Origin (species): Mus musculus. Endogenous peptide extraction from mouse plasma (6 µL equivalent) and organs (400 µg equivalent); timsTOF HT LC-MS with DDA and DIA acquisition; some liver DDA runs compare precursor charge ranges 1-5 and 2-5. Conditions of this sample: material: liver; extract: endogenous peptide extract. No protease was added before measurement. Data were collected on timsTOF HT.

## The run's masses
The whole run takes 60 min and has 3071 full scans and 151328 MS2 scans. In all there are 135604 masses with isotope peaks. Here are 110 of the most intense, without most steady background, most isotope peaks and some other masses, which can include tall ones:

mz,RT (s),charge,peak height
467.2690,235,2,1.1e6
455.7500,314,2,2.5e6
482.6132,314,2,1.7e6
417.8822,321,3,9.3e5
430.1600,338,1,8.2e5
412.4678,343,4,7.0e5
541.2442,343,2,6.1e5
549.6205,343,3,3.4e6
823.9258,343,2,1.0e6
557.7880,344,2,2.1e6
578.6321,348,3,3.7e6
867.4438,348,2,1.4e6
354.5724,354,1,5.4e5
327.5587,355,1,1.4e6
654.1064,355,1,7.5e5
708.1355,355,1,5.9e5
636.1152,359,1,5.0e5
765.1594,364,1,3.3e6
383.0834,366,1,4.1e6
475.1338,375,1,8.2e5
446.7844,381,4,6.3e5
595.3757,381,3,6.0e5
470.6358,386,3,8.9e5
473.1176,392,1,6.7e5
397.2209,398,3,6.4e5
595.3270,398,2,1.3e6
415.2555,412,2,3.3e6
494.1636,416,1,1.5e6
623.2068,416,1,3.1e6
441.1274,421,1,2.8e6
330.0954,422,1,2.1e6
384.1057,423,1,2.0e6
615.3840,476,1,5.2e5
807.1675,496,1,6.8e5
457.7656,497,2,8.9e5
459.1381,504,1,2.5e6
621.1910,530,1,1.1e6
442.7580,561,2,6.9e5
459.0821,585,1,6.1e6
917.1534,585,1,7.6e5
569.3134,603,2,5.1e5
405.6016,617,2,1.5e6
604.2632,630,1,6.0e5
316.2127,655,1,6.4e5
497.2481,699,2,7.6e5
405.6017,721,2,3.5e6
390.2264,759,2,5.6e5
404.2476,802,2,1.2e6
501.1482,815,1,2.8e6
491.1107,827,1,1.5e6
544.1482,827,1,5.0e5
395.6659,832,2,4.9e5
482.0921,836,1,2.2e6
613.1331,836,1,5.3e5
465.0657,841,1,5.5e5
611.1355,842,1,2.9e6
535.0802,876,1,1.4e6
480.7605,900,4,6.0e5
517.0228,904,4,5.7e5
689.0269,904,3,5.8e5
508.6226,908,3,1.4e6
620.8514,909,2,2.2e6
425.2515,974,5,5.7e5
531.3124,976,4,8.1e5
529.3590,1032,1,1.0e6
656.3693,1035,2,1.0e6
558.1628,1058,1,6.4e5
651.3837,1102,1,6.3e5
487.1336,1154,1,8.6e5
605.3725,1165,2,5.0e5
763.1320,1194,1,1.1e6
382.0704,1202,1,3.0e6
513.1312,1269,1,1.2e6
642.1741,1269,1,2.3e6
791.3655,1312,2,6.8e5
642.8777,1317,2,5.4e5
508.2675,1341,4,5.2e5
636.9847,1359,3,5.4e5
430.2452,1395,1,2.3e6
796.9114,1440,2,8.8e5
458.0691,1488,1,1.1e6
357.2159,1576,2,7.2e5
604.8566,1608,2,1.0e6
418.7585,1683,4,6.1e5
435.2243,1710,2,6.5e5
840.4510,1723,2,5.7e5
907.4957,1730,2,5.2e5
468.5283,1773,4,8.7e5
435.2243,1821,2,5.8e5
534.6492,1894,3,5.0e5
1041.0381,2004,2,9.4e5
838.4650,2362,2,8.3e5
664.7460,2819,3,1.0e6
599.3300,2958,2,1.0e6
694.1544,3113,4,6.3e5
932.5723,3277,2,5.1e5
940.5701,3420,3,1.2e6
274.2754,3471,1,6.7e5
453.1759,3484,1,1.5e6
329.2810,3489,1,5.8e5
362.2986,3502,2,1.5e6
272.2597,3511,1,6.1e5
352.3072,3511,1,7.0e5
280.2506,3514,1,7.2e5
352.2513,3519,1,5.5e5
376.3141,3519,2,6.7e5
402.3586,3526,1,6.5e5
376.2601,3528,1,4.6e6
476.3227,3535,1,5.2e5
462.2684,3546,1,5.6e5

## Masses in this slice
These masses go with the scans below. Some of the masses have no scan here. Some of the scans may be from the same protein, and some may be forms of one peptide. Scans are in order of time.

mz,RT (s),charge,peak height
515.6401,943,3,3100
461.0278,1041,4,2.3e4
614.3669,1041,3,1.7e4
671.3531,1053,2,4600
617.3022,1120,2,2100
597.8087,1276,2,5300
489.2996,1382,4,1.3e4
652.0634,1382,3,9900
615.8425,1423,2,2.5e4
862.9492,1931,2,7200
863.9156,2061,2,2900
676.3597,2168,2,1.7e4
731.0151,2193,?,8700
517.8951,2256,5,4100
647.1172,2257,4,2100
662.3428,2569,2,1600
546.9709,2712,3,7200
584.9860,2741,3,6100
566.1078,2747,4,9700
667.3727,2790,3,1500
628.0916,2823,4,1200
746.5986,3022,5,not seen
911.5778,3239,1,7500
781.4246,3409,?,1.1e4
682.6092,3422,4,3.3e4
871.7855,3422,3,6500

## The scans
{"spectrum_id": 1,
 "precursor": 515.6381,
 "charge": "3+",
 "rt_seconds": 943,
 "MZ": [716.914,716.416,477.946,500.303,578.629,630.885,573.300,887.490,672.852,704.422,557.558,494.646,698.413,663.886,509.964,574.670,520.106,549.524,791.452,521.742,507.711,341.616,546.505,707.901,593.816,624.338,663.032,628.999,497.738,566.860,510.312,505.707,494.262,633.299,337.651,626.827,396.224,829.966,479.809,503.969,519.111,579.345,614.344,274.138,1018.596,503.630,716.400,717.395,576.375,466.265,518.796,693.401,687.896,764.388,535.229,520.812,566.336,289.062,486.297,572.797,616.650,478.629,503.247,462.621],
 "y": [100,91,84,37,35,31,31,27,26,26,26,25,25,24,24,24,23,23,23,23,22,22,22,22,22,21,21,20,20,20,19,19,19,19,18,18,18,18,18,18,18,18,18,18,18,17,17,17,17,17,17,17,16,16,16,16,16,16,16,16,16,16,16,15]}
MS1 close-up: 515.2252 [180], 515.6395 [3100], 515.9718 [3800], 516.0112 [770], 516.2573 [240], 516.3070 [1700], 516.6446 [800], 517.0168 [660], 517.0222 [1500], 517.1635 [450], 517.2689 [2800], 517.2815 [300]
Assigned peaks: 576.375 [y(5)+], 704.422 [y(6)+], 791.452 [y(7)+], 1018.596 [y(9)+], 566.336 [y(10)++], 687.896 [y(12)++], 716.416 [y(13)++], 663.886 [b(12)++], 707.901 [y(13)-NH3++], 396.224 [b(4)-H2O+], 624.338 [b(6)-NH3+], 698.413 [b(13)-H2O++], 509.964 [p-NH3+++], 486.297 [QKKT internal], 716.914 [y(13)++ 13C]
Likeliest peptide: LGDKINLSQKKTSL - 0.99

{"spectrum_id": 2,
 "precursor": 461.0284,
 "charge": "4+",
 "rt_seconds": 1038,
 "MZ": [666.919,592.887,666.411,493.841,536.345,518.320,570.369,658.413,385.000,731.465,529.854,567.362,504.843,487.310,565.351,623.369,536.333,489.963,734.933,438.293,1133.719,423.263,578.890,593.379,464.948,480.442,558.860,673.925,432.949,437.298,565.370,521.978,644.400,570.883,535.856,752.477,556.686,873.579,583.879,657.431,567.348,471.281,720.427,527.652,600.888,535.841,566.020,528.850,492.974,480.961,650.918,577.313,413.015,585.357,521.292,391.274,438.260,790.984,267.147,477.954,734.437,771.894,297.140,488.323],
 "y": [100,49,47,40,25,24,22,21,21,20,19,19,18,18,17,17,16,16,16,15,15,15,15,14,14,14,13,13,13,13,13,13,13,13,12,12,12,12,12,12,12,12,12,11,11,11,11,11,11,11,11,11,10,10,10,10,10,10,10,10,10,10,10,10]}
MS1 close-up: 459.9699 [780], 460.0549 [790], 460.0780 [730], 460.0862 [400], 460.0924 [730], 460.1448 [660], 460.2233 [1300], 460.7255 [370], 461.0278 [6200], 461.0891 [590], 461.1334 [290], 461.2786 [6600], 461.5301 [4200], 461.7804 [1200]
Assigned peaks: 487.310 [y(4)+], 752.477 [y(6)+], 1133.719 [y(9)+], 567.362 [y(9)++], 666.411 [y(11)++], 536.333 [y(13)+++], 585.357 [y(14)+++], 734.437 [b(12)++], 489.963 [b(12)+++], 790.984 [b(13)++], 527.652 [b(13)+++], 565.351 [b(14)+++], 734.933 [b(12)++ 13C]
Likeliest peptide: SFFKPTPKRHKILLE - 0.99

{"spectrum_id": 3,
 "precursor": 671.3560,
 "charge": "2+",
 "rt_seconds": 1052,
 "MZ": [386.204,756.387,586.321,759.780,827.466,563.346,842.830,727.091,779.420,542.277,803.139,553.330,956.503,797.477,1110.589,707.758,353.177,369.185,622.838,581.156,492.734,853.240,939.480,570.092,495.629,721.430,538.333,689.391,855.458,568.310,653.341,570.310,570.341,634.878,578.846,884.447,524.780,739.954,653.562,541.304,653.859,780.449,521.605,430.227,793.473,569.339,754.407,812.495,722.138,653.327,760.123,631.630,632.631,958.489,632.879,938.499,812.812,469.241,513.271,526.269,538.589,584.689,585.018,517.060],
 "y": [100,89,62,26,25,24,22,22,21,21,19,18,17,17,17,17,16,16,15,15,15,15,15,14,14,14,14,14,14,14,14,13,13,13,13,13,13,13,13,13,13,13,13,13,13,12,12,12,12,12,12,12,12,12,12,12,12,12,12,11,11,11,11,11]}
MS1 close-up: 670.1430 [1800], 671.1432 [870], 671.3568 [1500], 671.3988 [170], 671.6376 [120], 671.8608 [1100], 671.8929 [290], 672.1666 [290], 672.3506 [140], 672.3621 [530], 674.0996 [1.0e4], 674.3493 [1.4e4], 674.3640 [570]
Assigned peaks: 386.204 [y(4)+], 756.387 [y(8)+], 884.447 [y(9)+], 586.321 [b(5)+], 754.407 [b(7)+], 855.458 [b(8)+], 956.503 [b(9)+], 1110.589 [b(11)+], 469.241 [y(5)-H2O+], 568.310 [b(5)-H2O+], 938.499 [b(9)-H2O+], 939.480 [b(9)-NH3+], 827.466 [a(8)+]
Likeliest peptide: [+42.0106]-SKLSQPATTPGVN - 0.99

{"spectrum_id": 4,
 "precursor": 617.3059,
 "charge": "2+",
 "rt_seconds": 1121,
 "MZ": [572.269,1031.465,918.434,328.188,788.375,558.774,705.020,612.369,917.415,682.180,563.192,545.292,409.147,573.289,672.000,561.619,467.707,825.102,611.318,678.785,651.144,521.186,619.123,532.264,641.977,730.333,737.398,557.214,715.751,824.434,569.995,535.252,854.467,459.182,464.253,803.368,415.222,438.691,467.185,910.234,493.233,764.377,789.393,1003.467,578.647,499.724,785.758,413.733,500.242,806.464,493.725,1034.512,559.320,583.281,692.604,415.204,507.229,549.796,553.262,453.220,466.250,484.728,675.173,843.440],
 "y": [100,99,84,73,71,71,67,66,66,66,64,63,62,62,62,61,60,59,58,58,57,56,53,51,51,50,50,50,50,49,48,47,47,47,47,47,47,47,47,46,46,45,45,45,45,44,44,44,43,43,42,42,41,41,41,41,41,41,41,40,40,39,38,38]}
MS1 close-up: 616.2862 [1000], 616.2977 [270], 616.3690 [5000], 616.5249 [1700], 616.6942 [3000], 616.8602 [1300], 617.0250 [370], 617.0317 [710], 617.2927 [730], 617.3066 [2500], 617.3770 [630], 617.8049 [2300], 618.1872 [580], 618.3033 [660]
Assigned peaks: 328.188 [b(3)+], 415.222 [b(4)+], 573.289 [b(6)+], 788.375 [b(8)+], 917.415 [b(9)+], 1031.465 [b(10)+], 545.292 [a(6)+], 1003.467 [a(10)+]
Likeliest peptide: IDVSGTSQENIA - 0.90

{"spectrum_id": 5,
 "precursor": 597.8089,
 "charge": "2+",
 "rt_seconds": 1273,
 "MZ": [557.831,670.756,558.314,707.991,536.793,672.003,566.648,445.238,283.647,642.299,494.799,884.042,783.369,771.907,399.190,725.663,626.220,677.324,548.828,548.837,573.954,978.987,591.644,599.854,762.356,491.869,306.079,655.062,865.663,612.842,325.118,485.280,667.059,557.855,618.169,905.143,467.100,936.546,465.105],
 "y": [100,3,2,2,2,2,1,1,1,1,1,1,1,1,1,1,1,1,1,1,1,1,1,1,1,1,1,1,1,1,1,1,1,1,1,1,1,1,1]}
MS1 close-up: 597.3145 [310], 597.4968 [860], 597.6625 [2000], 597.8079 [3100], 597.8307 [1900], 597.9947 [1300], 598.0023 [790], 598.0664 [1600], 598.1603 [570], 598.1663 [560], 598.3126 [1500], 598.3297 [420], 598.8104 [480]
Assigned peaks: 399.190 [y(4)+], 642.299 [y(6)+]
Likeliest peptide: PSLGVVWGPPDA - 0.40

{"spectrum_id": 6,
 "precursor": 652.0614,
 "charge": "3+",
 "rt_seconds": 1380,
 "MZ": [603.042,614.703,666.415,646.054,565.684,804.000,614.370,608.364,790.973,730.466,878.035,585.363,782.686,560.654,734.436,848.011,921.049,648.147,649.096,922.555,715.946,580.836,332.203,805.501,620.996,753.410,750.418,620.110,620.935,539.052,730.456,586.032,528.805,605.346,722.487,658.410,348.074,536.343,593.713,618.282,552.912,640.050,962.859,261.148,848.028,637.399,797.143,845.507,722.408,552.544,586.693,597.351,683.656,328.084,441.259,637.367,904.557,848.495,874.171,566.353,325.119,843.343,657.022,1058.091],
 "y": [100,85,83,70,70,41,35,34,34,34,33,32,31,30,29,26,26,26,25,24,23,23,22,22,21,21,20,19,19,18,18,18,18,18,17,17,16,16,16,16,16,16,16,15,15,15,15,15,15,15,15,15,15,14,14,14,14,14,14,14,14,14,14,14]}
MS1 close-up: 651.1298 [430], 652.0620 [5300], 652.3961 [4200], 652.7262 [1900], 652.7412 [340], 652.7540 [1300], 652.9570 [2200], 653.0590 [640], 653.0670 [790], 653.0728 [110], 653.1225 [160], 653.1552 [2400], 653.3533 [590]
Assigned peaks: 261.148 [y(2)+], 666.415 [y(11)++], 730.456 [y(12)++], 804.000 [y(13)++], 921.049 [y(15)++], 614.370 [y(15)+++], 734.436 [b(12)++], 790.973 [b(13)++], 605.346 [b(5)-H2O+], 646.054 [p-H2O+++]
Likeliest peptide: LSFFKPTPKRHKILLE - 0.90

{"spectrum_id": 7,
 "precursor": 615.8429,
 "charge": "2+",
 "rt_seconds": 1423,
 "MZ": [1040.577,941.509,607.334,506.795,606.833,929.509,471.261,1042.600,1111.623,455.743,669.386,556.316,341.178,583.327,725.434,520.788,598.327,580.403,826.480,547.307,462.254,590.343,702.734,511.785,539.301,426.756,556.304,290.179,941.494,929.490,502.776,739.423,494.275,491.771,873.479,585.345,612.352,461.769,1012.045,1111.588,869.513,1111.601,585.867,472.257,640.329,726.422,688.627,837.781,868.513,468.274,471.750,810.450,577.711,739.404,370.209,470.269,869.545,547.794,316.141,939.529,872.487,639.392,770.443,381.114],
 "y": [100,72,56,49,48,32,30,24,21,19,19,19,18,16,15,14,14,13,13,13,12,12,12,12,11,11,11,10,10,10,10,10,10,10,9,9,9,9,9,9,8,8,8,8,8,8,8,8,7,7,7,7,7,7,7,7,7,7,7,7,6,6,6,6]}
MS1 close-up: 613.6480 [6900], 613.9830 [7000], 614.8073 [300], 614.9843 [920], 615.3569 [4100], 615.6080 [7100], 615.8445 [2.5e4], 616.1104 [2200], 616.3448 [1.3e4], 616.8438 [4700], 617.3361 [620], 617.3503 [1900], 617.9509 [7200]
Assigned peaks: 872.487 [y(8)+], 929.509 [y(9)+], 1042.600 [y(10)+], 612.352 [b(6)+], 725.434 [b(7)+], 826.480 [b(8)+], 941.509 [b(9)+], 471.261 [b(9)++], 1040.577 [b(10)+], 520.788 [b(10)++], 1111.601 [b(11)+], 556.304 [b(11)++], 341.178 [b(4)-H2O+], 462.254 [b(9)-H2O++], 511.785 [b(10)-H2O++], 547.307 [b(11)-H2O++], 547.794 [b(11)-NH3++], 606.833 [p-H2O++], 607.334 [p-NH3++]
Likeliest peptide: TSLGPRITDVAT - 0.99

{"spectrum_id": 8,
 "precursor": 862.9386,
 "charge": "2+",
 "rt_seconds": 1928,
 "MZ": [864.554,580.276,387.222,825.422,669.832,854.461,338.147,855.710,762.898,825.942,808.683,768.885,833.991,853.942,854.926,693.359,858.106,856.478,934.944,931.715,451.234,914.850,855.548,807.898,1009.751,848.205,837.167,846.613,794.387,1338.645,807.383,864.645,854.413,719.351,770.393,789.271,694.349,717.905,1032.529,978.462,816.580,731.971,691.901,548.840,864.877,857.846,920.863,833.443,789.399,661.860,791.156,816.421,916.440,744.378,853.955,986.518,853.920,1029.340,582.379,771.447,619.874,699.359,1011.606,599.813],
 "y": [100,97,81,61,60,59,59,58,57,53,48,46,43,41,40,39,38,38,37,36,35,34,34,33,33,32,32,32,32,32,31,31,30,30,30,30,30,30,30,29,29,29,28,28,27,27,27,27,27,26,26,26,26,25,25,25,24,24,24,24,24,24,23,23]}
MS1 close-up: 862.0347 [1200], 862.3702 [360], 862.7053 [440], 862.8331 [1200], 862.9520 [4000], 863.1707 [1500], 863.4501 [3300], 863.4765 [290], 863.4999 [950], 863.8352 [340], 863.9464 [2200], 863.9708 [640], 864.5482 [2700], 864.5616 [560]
Assigned peaks: 387.222 [y(4)+], 1032.529 [y(10)+], 762.898 [y(14)++], 338.147 [b(3)+], 451.234 [b(4)+], 580.276 [b(5)+], 693.359 [b(6)+], 978.462 [b(9)+], 1338.645 [b(12)+], 669.832 [b(12)++], 768.885 [b(14)++], 825.422 [b(15)++], 789.399 [b(7)-H2O+], 816.421 [b(15)-H2O++], 853.920 [p-H2O++], 854.413 [p-NH3++]
Likeliest peptide: [+42.0106]-ASHLELNNGTKMPTLG - 0.99

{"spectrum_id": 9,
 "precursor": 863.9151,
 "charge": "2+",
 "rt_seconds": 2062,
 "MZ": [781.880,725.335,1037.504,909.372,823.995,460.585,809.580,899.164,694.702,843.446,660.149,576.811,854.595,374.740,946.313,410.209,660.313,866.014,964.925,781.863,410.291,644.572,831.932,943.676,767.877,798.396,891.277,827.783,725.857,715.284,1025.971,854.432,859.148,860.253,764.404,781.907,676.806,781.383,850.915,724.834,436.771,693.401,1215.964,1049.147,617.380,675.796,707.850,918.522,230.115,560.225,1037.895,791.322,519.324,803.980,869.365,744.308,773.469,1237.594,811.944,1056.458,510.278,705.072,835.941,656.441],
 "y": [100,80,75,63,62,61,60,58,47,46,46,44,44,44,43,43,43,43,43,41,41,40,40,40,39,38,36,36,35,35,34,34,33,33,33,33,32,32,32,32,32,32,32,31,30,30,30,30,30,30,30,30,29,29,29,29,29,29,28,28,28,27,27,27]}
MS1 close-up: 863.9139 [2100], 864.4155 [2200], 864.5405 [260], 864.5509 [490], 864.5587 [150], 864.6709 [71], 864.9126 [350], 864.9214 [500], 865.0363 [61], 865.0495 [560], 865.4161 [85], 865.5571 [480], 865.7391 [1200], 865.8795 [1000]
Assigned peaks: 1056.458 [y(8)+], 660.313 [b(11)++], 724.834 [b(12)++], 781.383 [b(13)++]
Likeliest peptide: VSKIQDFQEDEELF - 0.90

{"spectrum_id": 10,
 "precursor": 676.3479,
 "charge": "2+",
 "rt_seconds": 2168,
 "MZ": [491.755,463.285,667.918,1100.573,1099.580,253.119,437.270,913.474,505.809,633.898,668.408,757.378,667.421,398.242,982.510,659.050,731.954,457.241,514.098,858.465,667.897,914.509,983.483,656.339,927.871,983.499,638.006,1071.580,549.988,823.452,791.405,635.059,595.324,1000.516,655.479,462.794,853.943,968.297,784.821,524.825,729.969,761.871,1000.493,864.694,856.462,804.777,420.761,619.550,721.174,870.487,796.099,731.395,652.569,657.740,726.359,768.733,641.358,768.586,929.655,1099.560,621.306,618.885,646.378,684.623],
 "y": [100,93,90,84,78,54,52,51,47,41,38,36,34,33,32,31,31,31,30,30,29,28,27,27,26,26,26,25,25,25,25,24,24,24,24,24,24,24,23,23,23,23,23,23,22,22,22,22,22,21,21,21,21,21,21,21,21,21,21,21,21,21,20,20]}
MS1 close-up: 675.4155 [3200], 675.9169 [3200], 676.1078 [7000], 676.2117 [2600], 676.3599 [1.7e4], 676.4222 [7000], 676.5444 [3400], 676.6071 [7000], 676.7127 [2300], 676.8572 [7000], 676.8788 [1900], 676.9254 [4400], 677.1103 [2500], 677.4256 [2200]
Assigned peaks: 253.119 [y(2)+], 656.339 [b(6)+], 757.378 [b(7)+], 856.462 [b(8)+], 913.474 [b(9)+], 457.241 [b(9)++], 1000.516 [b(10)+], 1099.580 [b(11)+], 982.510 [b(10)-H2O+], 983.483 [b(10)-NH3+], 491.755 [b(10)-H2O++], 1071.580 [a(11)+]
Likeliest peptide: [+42.0106]-AGSRLETVGSVFS - 0.99

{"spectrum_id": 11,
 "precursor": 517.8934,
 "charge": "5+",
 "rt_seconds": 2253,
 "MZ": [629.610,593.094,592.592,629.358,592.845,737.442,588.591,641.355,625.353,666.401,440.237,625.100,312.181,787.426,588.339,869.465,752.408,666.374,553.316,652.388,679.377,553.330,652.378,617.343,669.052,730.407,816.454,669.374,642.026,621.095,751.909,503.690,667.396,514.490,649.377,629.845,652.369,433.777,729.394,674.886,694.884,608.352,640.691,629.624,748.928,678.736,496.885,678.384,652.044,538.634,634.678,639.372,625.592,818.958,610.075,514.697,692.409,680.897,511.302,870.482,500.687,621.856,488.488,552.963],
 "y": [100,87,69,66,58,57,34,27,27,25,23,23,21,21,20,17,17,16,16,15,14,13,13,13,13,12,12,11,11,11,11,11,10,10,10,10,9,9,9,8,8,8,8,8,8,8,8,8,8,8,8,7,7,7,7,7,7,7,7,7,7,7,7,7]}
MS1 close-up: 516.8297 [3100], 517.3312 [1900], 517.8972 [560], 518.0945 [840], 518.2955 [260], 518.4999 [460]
Assigned peaks: 312.181 [y(2)+], 440.237 [y(3)+], 553.316 [y(4)+], 666.401 [y(5)+], 737.442 [y(6)+], 748.928 [y(12)++], 652.044 [y(16)+++], 503.690 [y(21)^5], 666.374 [b(12)++], 730.407 [b(13)++], 787.426 [b(14)++], 640.691 [b(17)+++], 678.384 [b(18)+++], 649.377 [y(5)-NH3+], 514.490 [p-NH3^5], 652.378 [y(16)+++ 13C]
Likeliest peptide: AFGRLSTSIRELQNFKALLQHR - 0.90

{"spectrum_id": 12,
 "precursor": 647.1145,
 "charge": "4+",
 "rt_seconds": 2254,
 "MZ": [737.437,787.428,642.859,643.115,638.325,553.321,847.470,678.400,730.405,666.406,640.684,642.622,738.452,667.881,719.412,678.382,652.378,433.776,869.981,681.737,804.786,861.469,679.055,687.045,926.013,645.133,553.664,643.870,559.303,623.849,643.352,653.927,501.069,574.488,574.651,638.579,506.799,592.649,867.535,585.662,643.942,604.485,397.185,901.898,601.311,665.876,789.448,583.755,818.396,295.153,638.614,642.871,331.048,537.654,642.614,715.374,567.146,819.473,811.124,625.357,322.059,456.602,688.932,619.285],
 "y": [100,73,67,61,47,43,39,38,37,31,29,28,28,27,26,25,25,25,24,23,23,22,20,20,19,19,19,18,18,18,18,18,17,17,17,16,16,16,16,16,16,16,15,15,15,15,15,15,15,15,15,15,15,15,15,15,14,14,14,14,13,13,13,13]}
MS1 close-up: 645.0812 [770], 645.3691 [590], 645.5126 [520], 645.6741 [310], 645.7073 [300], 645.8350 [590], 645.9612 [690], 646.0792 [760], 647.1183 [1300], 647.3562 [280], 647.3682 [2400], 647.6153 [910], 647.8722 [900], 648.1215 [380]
The same neutral mass as scan 11, in a different charge state and at about the same time. Recurring here: that scan's b(13)++, b(14)++, b(17)+++, b(18)+++, y(4)+, y(5)+ and y(6)+.
Assigned peaks: 553.321 [y(4)+], 666.406 [y(5)+], 737.437 [y(6)+], 456.602 [y(11)+++], 730.405 [b(13)++], 787.428 [b(14)++], 640.684 [b(17)+++], 678.382 [b(18)+++], 295.153 [y(2)-NH3+], 642.614 [p-H2O++++], 642.859 [p-NH3++++], 643.115 [p-NH3++++ 13C]
Likeliest peptide: AFGRLSTSIRELQNFKALLQHR - 0.90

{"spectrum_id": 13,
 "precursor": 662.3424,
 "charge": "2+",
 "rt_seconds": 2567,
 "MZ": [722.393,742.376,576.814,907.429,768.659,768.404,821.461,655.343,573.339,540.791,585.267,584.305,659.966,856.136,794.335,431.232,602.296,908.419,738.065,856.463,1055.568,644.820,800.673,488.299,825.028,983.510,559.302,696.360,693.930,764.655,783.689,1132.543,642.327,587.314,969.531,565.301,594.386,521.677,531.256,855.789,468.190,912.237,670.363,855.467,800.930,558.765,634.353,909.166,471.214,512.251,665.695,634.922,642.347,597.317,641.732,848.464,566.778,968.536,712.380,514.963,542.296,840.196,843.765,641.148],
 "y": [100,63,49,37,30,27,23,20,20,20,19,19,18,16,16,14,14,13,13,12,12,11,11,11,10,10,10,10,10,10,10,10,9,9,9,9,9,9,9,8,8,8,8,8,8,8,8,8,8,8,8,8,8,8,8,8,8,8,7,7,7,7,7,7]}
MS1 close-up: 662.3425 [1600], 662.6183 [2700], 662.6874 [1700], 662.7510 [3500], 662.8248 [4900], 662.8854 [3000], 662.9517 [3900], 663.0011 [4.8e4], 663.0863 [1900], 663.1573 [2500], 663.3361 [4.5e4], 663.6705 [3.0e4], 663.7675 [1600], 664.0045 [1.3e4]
Assigned peaks: 512.251 [y(4)+], 722.393 [y(6)+], 821.461 [y(7)+], 968.536 [y(8)+], 1055.568 [y(9)+], 576.814 [y(10)++], 602.296 [b(6)+], 585.267 [b(6)-NH3+], 431.232 [PSFV internal], 573.339 [PLSKF internal]
Likeliest peptide: GNPSFVPLSKFM - 0.99
Further peaks fit a co-eluting peptide: NAAGHLDDLPGALSALSDLH/3 at m/z 663.00, with 584.305 [y(5)+], 655.343 [y(6)+], 742.376 [y(7)+], 907.429 [b(9)+], 1132.543 [b(12)+]

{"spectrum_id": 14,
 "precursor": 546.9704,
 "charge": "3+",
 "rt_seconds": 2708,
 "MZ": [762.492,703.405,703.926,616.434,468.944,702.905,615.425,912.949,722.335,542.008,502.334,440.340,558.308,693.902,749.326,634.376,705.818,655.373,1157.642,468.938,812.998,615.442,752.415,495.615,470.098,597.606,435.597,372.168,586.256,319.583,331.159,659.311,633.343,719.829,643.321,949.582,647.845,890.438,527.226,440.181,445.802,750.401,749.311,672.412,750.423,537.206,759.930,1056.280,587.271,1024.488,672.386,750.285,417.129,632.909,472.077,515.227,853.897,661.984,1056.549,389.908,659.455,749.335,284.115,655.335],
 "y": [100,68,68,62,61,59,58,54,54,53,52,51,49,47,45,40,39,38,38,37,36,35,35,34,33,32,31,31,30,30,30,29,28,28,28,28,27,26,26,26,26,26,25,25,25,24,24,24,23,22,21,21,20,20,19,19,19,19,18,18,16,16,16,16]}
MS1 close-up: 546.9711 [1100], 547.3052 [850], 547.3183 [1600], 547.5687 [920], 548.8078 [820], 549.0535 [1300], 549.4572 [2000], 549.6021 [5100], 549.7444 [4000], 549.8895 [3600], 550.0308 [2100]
Assigned peaks: 502.334 [y(4)+], 615.425 [y(5)+], 762.492 [y(6)+], 445.802 [y(7)++], 634.376 [y(10)++], 702.905 [y(11)++], 468.938 [y(11)+++], 372.168 [b(3)+], 586.256 [b(5)+], 749.326 [b(6)+], 1024.488 [b(8)+], 693.902 [y(11)-H2O++], 515.227 [HDVY internal], 703.405 [y(11)++ 13C]
Likeliest peptide: SFHDVYKFIRLLT - 0.99

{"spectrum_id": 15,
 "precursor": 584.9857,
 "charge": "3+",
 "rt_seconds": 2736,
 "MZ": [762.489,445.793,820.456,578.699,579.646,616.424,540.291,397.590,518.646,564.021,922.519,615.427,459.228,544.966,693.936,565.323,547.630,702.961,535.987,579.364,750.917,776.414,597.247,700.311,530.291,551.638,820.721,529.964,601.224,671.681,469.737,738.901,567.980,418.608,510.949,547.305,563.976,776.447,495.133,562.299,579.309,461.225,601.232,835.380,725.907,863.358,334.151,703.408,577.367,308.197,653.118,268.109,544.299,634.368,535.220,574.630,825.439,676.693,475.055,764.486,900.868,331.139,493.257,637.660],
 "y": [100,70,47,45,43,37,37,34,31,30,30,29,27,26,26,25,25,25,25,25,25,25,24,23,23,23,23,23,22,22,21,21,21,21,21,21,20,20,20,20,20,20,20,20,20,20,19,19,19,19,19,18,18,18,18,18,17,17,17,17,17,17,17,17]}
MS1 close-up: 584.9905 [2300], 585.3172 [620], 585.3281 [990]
Relative to scan 14, the neutral mass is about 114.05 Da heavier. Recurring here: that scan's y(5)+, y(6)+, y(7)++ and y(10)++. Moved by the same mass: that scan's b(5)+ to 700.311 (b(6)+ here), b(6)+ to 863.358 (b(7)+ here).
Assigned peaks: 615.427 [y(5)+], 762.489 [y(6)+], 445.793 [y(7)++], 634.368 [y(10)++], 776.447 [y(12)++], 601.232 [b(5)+], 700.311 [b(6)+], 863.358 [b(7)+], 331.139 [b(3)-H2O+], 579.309 [p-NH3+++]
Likeliest peptide: NSFHDVYKFIRLLT - 0.99

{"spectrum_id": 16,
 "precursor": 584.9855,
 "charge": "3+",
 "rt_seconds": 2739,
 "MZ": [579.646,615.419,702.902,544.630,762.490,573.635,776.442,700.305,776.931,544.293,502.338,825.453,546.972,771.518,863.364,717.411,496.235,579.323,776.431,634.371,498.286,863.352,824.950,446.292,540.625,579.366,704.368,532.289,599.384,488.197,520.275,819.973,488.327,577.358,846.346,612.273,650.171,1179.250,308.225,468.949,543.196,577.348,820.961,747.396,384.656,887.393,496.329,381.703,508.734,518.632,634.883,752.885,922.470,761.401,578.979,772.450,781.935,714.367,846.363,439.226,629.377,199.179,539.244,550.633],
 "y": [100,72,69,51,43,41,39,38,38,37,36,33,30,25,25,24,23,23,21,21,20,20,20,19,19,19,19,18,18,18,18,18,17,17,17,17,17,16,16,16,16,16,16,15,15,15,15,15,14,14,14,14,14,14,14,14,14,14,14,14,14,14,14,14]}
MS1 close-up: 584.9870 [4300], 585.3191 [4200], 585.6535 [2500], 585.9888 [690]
Same precursor as scan 15 and at about the same time. Shared peaks include scan 15's b(6)+, b(7)+, y(5)+, y(6)+, y(10)++ and y(12)++.
Assigned peaks: 502.338 [y(4)+], 615.419 [y(5)+], 762.490 [y(6)+], 634.371 [y(10)++], 702.902 [y(11)++], 776.442 [y(12)++], 546.972 [y(13)+++], 700.305 [b(6)+], 863.364 [b(7)+], 496.235 [b(8)++], 704.368 [b(11)++], 846.346 [b(7)-NH3+], 578.979 [p-H2O+++]
Likeliest peptide: NSFHDVYKFIRLLT - 0.99

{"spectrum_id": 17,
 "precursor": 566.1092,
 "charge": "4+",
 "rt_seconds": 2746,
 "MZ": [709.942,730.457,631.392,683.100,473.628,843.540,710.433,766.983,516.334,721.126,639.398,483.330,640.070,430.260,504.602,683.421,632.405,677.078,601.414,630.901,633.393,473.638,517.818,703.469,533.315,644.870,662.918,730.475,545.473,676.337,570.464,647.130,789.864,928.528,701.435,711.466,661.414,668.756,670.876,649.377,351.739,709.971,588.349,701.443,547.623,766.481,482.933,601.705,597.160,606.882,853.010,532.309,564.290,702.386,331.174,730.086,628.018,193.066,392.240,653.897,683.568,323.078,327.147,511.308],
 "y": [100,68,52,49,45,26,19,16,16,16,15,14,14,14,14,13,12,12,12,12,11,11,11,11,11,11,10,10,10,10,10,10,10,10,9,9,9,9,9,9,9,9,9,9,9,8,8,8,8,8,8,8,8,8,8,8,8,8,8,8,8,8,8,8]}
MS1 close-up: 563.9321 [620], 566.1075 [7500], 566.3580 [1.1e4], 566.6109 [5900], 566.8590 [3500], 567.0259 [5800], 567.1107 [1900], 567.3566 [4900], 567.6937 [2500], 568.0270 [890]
Assigned peaks: 483.330 [y(8)++], 661.414 [y(11)++], 709.942 [y(12)++], 473.628 [y(12)+++], 766.481 [y(13)++], 683.100 [y(17)+++], 631.392 [b(5)+], 730.457 [b(6)+], 843.540 [b(7)+], 701.435 [y(12)-NH3++]
Likeliest peptide: TIIRFVLPLQDHTIKKLLL - 0.90

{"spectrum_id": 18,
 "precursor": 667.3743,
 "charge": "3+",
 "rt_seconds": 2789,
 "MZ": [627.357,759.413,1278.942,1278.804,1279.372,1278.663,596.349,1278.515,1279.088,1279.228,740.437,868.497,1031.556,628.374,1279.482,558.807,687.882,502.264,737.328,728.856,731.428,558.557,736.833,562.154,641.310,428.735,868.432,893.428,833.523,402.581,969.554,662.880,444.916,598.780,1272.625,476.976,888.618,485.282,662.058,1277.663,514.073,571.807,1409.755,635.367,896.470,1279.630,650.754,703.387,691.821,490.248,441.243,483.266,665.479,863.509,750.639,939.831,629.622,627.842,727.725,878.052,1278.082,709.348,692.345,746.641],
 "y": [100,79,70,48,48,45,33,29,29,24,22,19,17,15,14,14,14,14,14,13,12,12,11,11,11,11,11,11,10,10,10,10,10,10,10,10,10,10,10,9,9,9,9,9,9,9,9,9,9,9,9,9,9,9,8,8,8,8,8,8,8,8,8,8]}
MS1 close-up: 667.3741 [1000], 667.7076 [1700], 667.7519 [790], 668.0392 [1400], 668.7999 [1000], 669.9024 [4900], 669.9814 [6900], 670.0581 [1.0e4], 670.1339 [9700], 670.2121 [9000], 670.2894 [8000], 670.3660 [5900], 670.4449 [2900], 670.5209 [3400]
Assigned peaks: 627.357 [y(6)+], 740.437 [y(7)+], 868.497 [y(8)+], 1031.556 [y(9)+], 483.266 [b(4)+], 596.349 [b(5)+], 759.413 [b(6)+], 428.735 [b(7)++], 969.554 [b(8)+], 485.282 [b(8)++], 502.264 [PLYQ internal]
Likeliest peptide: [+42.0106]-ARNVLYPLYQLGGPQLR - 0.99

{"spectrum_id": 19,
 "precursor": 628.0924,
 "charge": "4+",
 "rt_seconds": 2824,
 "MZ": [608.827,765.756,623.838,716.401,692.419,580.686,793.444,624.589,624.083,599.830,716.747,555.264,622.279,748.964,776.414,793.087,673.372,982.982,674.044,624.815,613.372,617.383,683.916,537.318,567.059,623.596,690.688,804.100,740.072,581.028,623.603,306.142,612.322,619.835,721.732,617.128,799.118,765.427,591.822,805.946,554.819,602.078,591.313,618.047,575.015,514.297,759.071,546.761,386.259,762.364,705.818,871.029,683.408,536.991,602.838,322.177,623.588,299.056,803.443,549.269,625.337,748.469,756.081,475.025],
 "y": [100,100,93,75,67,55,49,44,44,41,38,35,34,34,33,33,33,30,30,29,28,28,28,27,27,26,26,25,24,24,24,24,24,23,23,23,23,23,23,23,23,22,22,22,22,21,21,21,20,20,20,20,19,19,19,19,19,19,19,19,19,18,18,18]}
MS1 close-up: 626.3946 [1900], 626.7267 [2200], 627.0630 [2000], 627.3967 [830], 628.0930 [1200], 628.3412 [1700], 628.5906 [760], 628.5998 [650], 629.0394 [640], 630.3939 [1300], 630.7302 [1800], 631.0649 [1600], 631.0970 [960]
Assigned peaks: 386.259 [y(7)++], 692.419 [y(13)++], 748.964 [y(14)++], 580.686 [y(16)+++], 716.401 [y(19)+++], 765.427 [y(20)+++], 799.118 [y(21)+++], 623.588 [p-H2O++++], 623.838 [p-NH3++++], 624.083 [p-NH3++++ 13C]
Likeliest peptide: NTFEFMDKLGENLKAKLAQAKL - 0.90

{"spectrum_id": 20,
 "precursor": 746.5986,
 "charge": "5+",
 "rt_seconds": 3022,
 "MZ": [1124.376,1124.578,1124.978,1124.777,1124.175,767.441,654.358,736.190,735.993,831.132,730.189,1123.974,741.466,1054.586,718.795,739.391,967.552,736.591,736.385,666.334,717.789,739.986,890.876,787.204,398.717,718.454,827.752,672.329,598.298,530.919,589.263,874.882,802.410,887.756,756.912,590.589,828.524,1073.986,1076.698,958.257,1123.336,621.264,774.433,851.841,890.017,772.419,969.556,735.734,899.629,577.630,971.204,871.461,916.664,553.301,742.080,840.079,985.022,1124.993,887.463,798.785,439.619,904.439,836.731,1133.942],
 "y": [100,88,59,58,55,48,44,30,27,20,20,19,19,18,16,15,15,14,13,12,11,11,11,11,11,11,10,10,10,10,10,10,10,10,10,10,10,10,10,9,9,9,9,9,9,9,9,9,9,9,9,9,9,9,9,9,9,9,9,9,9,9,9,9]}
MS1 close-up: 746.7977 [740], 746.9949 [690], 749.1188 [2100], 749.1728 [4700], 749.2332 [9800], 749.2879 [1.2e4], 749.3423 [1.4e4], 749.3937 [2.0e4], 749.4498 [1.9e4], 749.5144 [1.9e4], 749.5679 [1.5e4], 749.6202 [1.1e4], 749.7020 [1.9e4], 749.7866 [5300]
Assigned peaks: -
Likeliest peptide: no peptide assigned

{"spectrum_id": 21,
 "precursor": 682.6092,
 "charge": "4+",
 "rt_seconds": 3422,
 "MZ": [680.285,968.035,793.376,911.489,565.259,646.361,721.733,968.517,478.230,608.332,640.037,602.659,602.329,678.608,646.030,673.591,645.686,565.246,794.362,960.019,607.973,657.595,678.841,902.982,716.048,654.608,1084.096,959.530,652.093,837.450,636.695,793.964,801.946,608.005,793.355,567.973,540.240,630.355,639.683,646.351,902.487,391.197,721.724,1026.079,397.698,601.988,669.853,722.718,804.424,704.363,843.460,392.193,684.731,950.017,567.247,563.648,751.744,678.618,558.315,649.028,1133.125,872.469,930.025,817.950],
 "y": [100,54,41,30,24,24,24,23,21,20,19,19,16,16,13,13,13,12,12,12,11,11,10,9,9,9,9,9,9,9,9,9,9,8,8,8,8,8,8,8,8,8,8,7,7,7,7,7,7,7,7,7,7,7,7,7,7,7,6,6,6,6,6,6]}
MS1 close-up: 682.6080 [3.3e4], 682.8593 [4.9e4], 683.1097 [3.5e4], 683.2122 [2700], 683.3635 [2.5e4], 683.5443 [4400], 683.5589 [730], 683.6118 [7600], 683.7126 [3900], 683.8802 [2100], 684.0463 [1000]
Assigned peaks: 391.197 [y(3)+], 478.230 [y(4)+], 565.259 [y(5)+], 680.285 [y(6)+], 793.376 [y(7)+], 704.363 [b(11)++], 911.489 [b(15)++], 608.005 [b(15)+++], 968.035 [b(16)++], 645.686 [b(16)+++], 721.724 [b(18)+++], 902.487 [b(15)-H2O++], 902.982 [b(15)-NH3++], 959.530 [b(16)-NH3++]
Likeliest peptide: NSFHDVYKFIRLLTSILDSSERS - 0.90

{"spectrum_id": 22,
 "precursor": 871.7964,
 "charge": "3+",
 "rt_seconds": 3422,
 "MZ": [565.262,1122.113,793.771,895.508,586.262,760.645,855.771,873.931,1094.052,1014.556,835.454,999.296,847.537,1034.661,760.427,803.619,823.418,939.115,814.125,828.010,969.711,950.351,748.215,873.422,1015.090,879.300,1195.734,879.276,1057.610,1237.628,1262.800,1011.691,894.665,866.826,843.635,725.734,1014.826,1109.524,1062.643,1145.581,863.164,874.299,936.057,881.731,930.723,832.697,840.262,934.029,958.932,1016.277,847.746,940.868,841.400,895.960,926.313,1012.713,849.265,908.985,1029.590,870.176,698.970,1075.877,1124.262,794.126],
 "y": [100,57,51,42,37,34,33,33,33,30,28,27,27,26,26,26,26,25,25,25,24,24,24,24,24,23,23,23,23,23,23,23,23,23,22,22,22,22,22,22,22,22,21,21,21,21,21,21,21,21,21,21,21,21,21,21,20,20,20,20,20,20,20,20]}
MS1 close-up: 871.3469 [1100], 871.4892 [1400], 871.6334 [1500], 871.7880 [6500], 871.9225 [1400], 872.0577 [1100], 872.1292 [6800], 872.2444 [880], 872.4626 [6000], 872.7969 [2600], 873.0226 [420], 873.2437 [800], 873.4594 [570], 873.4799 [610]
Assigned peaks: 565.262 [y(5)+], 1014.556 [y(17)++], 586.262 [b(5)+], 760.427 [b(12)++]
Likeliest peptide: SFHDVYKFIRLLTSILDSSERS - 0.60

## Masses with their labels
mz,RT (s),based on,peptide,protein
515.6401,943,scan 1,LGDKINLSQKKTSL,Copb1
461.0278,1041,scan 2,SFFKPTPKRHKILLE,Kynu
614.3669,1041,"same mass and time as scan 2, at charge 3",SFFKPTPKRHKILLE,Kynu
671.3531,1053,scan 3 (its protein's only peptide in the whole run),[+42.0106]-SKLSQPATTPGVN,Cebpg (rests on one peptide)
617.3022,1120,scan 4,IDVSGTSQENIA,Phyh
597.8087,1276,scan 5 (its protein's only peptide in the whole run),PSLGVVWGPPDA (only a guess),"Uncharacterized protein (A0ABJ3HKK3), if the peptide is right (rests on one peptide)"
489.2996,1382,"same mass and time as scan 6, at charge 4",LSFFKPTPKRHKILLE,Kynu
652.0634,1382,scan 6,LSFFKPTPKRHKILLE,Kynu
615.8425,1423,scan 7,TSLGPRITDVAT,Usp8
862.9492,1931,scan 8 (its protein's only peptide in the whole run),[+42.0106]-ASHLELNNGTKMPTLG,Akr1b1 (rests on one peptide)
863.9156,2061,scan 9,VSKIQDFQEDEELF,Phyh
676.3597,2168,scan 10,[+42.0106]-AGSRLETVGSVFS,Mrps23
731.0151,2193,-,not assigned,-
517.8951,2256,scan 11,AFGRLSTSIRELQNFKALLQHR,Ero1b
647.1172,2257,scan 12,AFGRLSTSIRELQNFKALLQHR,Ero1b
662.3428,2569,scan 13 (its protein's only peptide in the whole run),GNPSFVPLSKFM,Napsa (rests on one peptide)
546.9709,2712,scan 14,SFHDVYKFIRLLT,Kynu
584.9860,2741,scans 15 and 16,NSFHDVYKFIRLLT,Kynu
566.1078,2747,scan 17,TIIRFVLPLQDHTIKKLLL,Copb1
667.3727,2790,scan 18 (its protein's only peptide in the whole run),[+42.0106]-ARNVLYPLYQLGGPQLR,Mrpl23 (rests on one peptide)
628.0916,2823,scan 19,NTFEFMDKLGENLKAKLAQAKL,Idh1
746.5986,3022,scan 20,not assigned,-
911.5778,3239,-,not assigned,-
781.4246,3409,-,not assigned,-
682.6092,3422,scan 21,NSFHDVYKFIRLLTSILDSSERS,Kynu
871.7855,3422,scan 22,SFHDVYKFIRLLTSILDSSERS (uncertain),"Kynu, if the peptide is right"

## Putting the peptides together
- Scans 1 and 17: 2 peptides of Coatomer subunit beta (Copb1, Q9JIF7). These scans cover residues 61-79 and 940-953 of its 953 residues.
- Scans 2, 6, 14, 15, 16 and 21: 5 peptides of Kynureninase (Kynu, Q9CXF0). These scans cover residues 146-161 and 442-464 of its 464 residues. Scan 22 may belong here too.
- Scans 4 and 9: 2 peptides of Phytanoyl-CoA dioxygenase, peroxisomal (Phyh, O35386). These scans cover residues 118-131 and 290-301 of its 338 residues.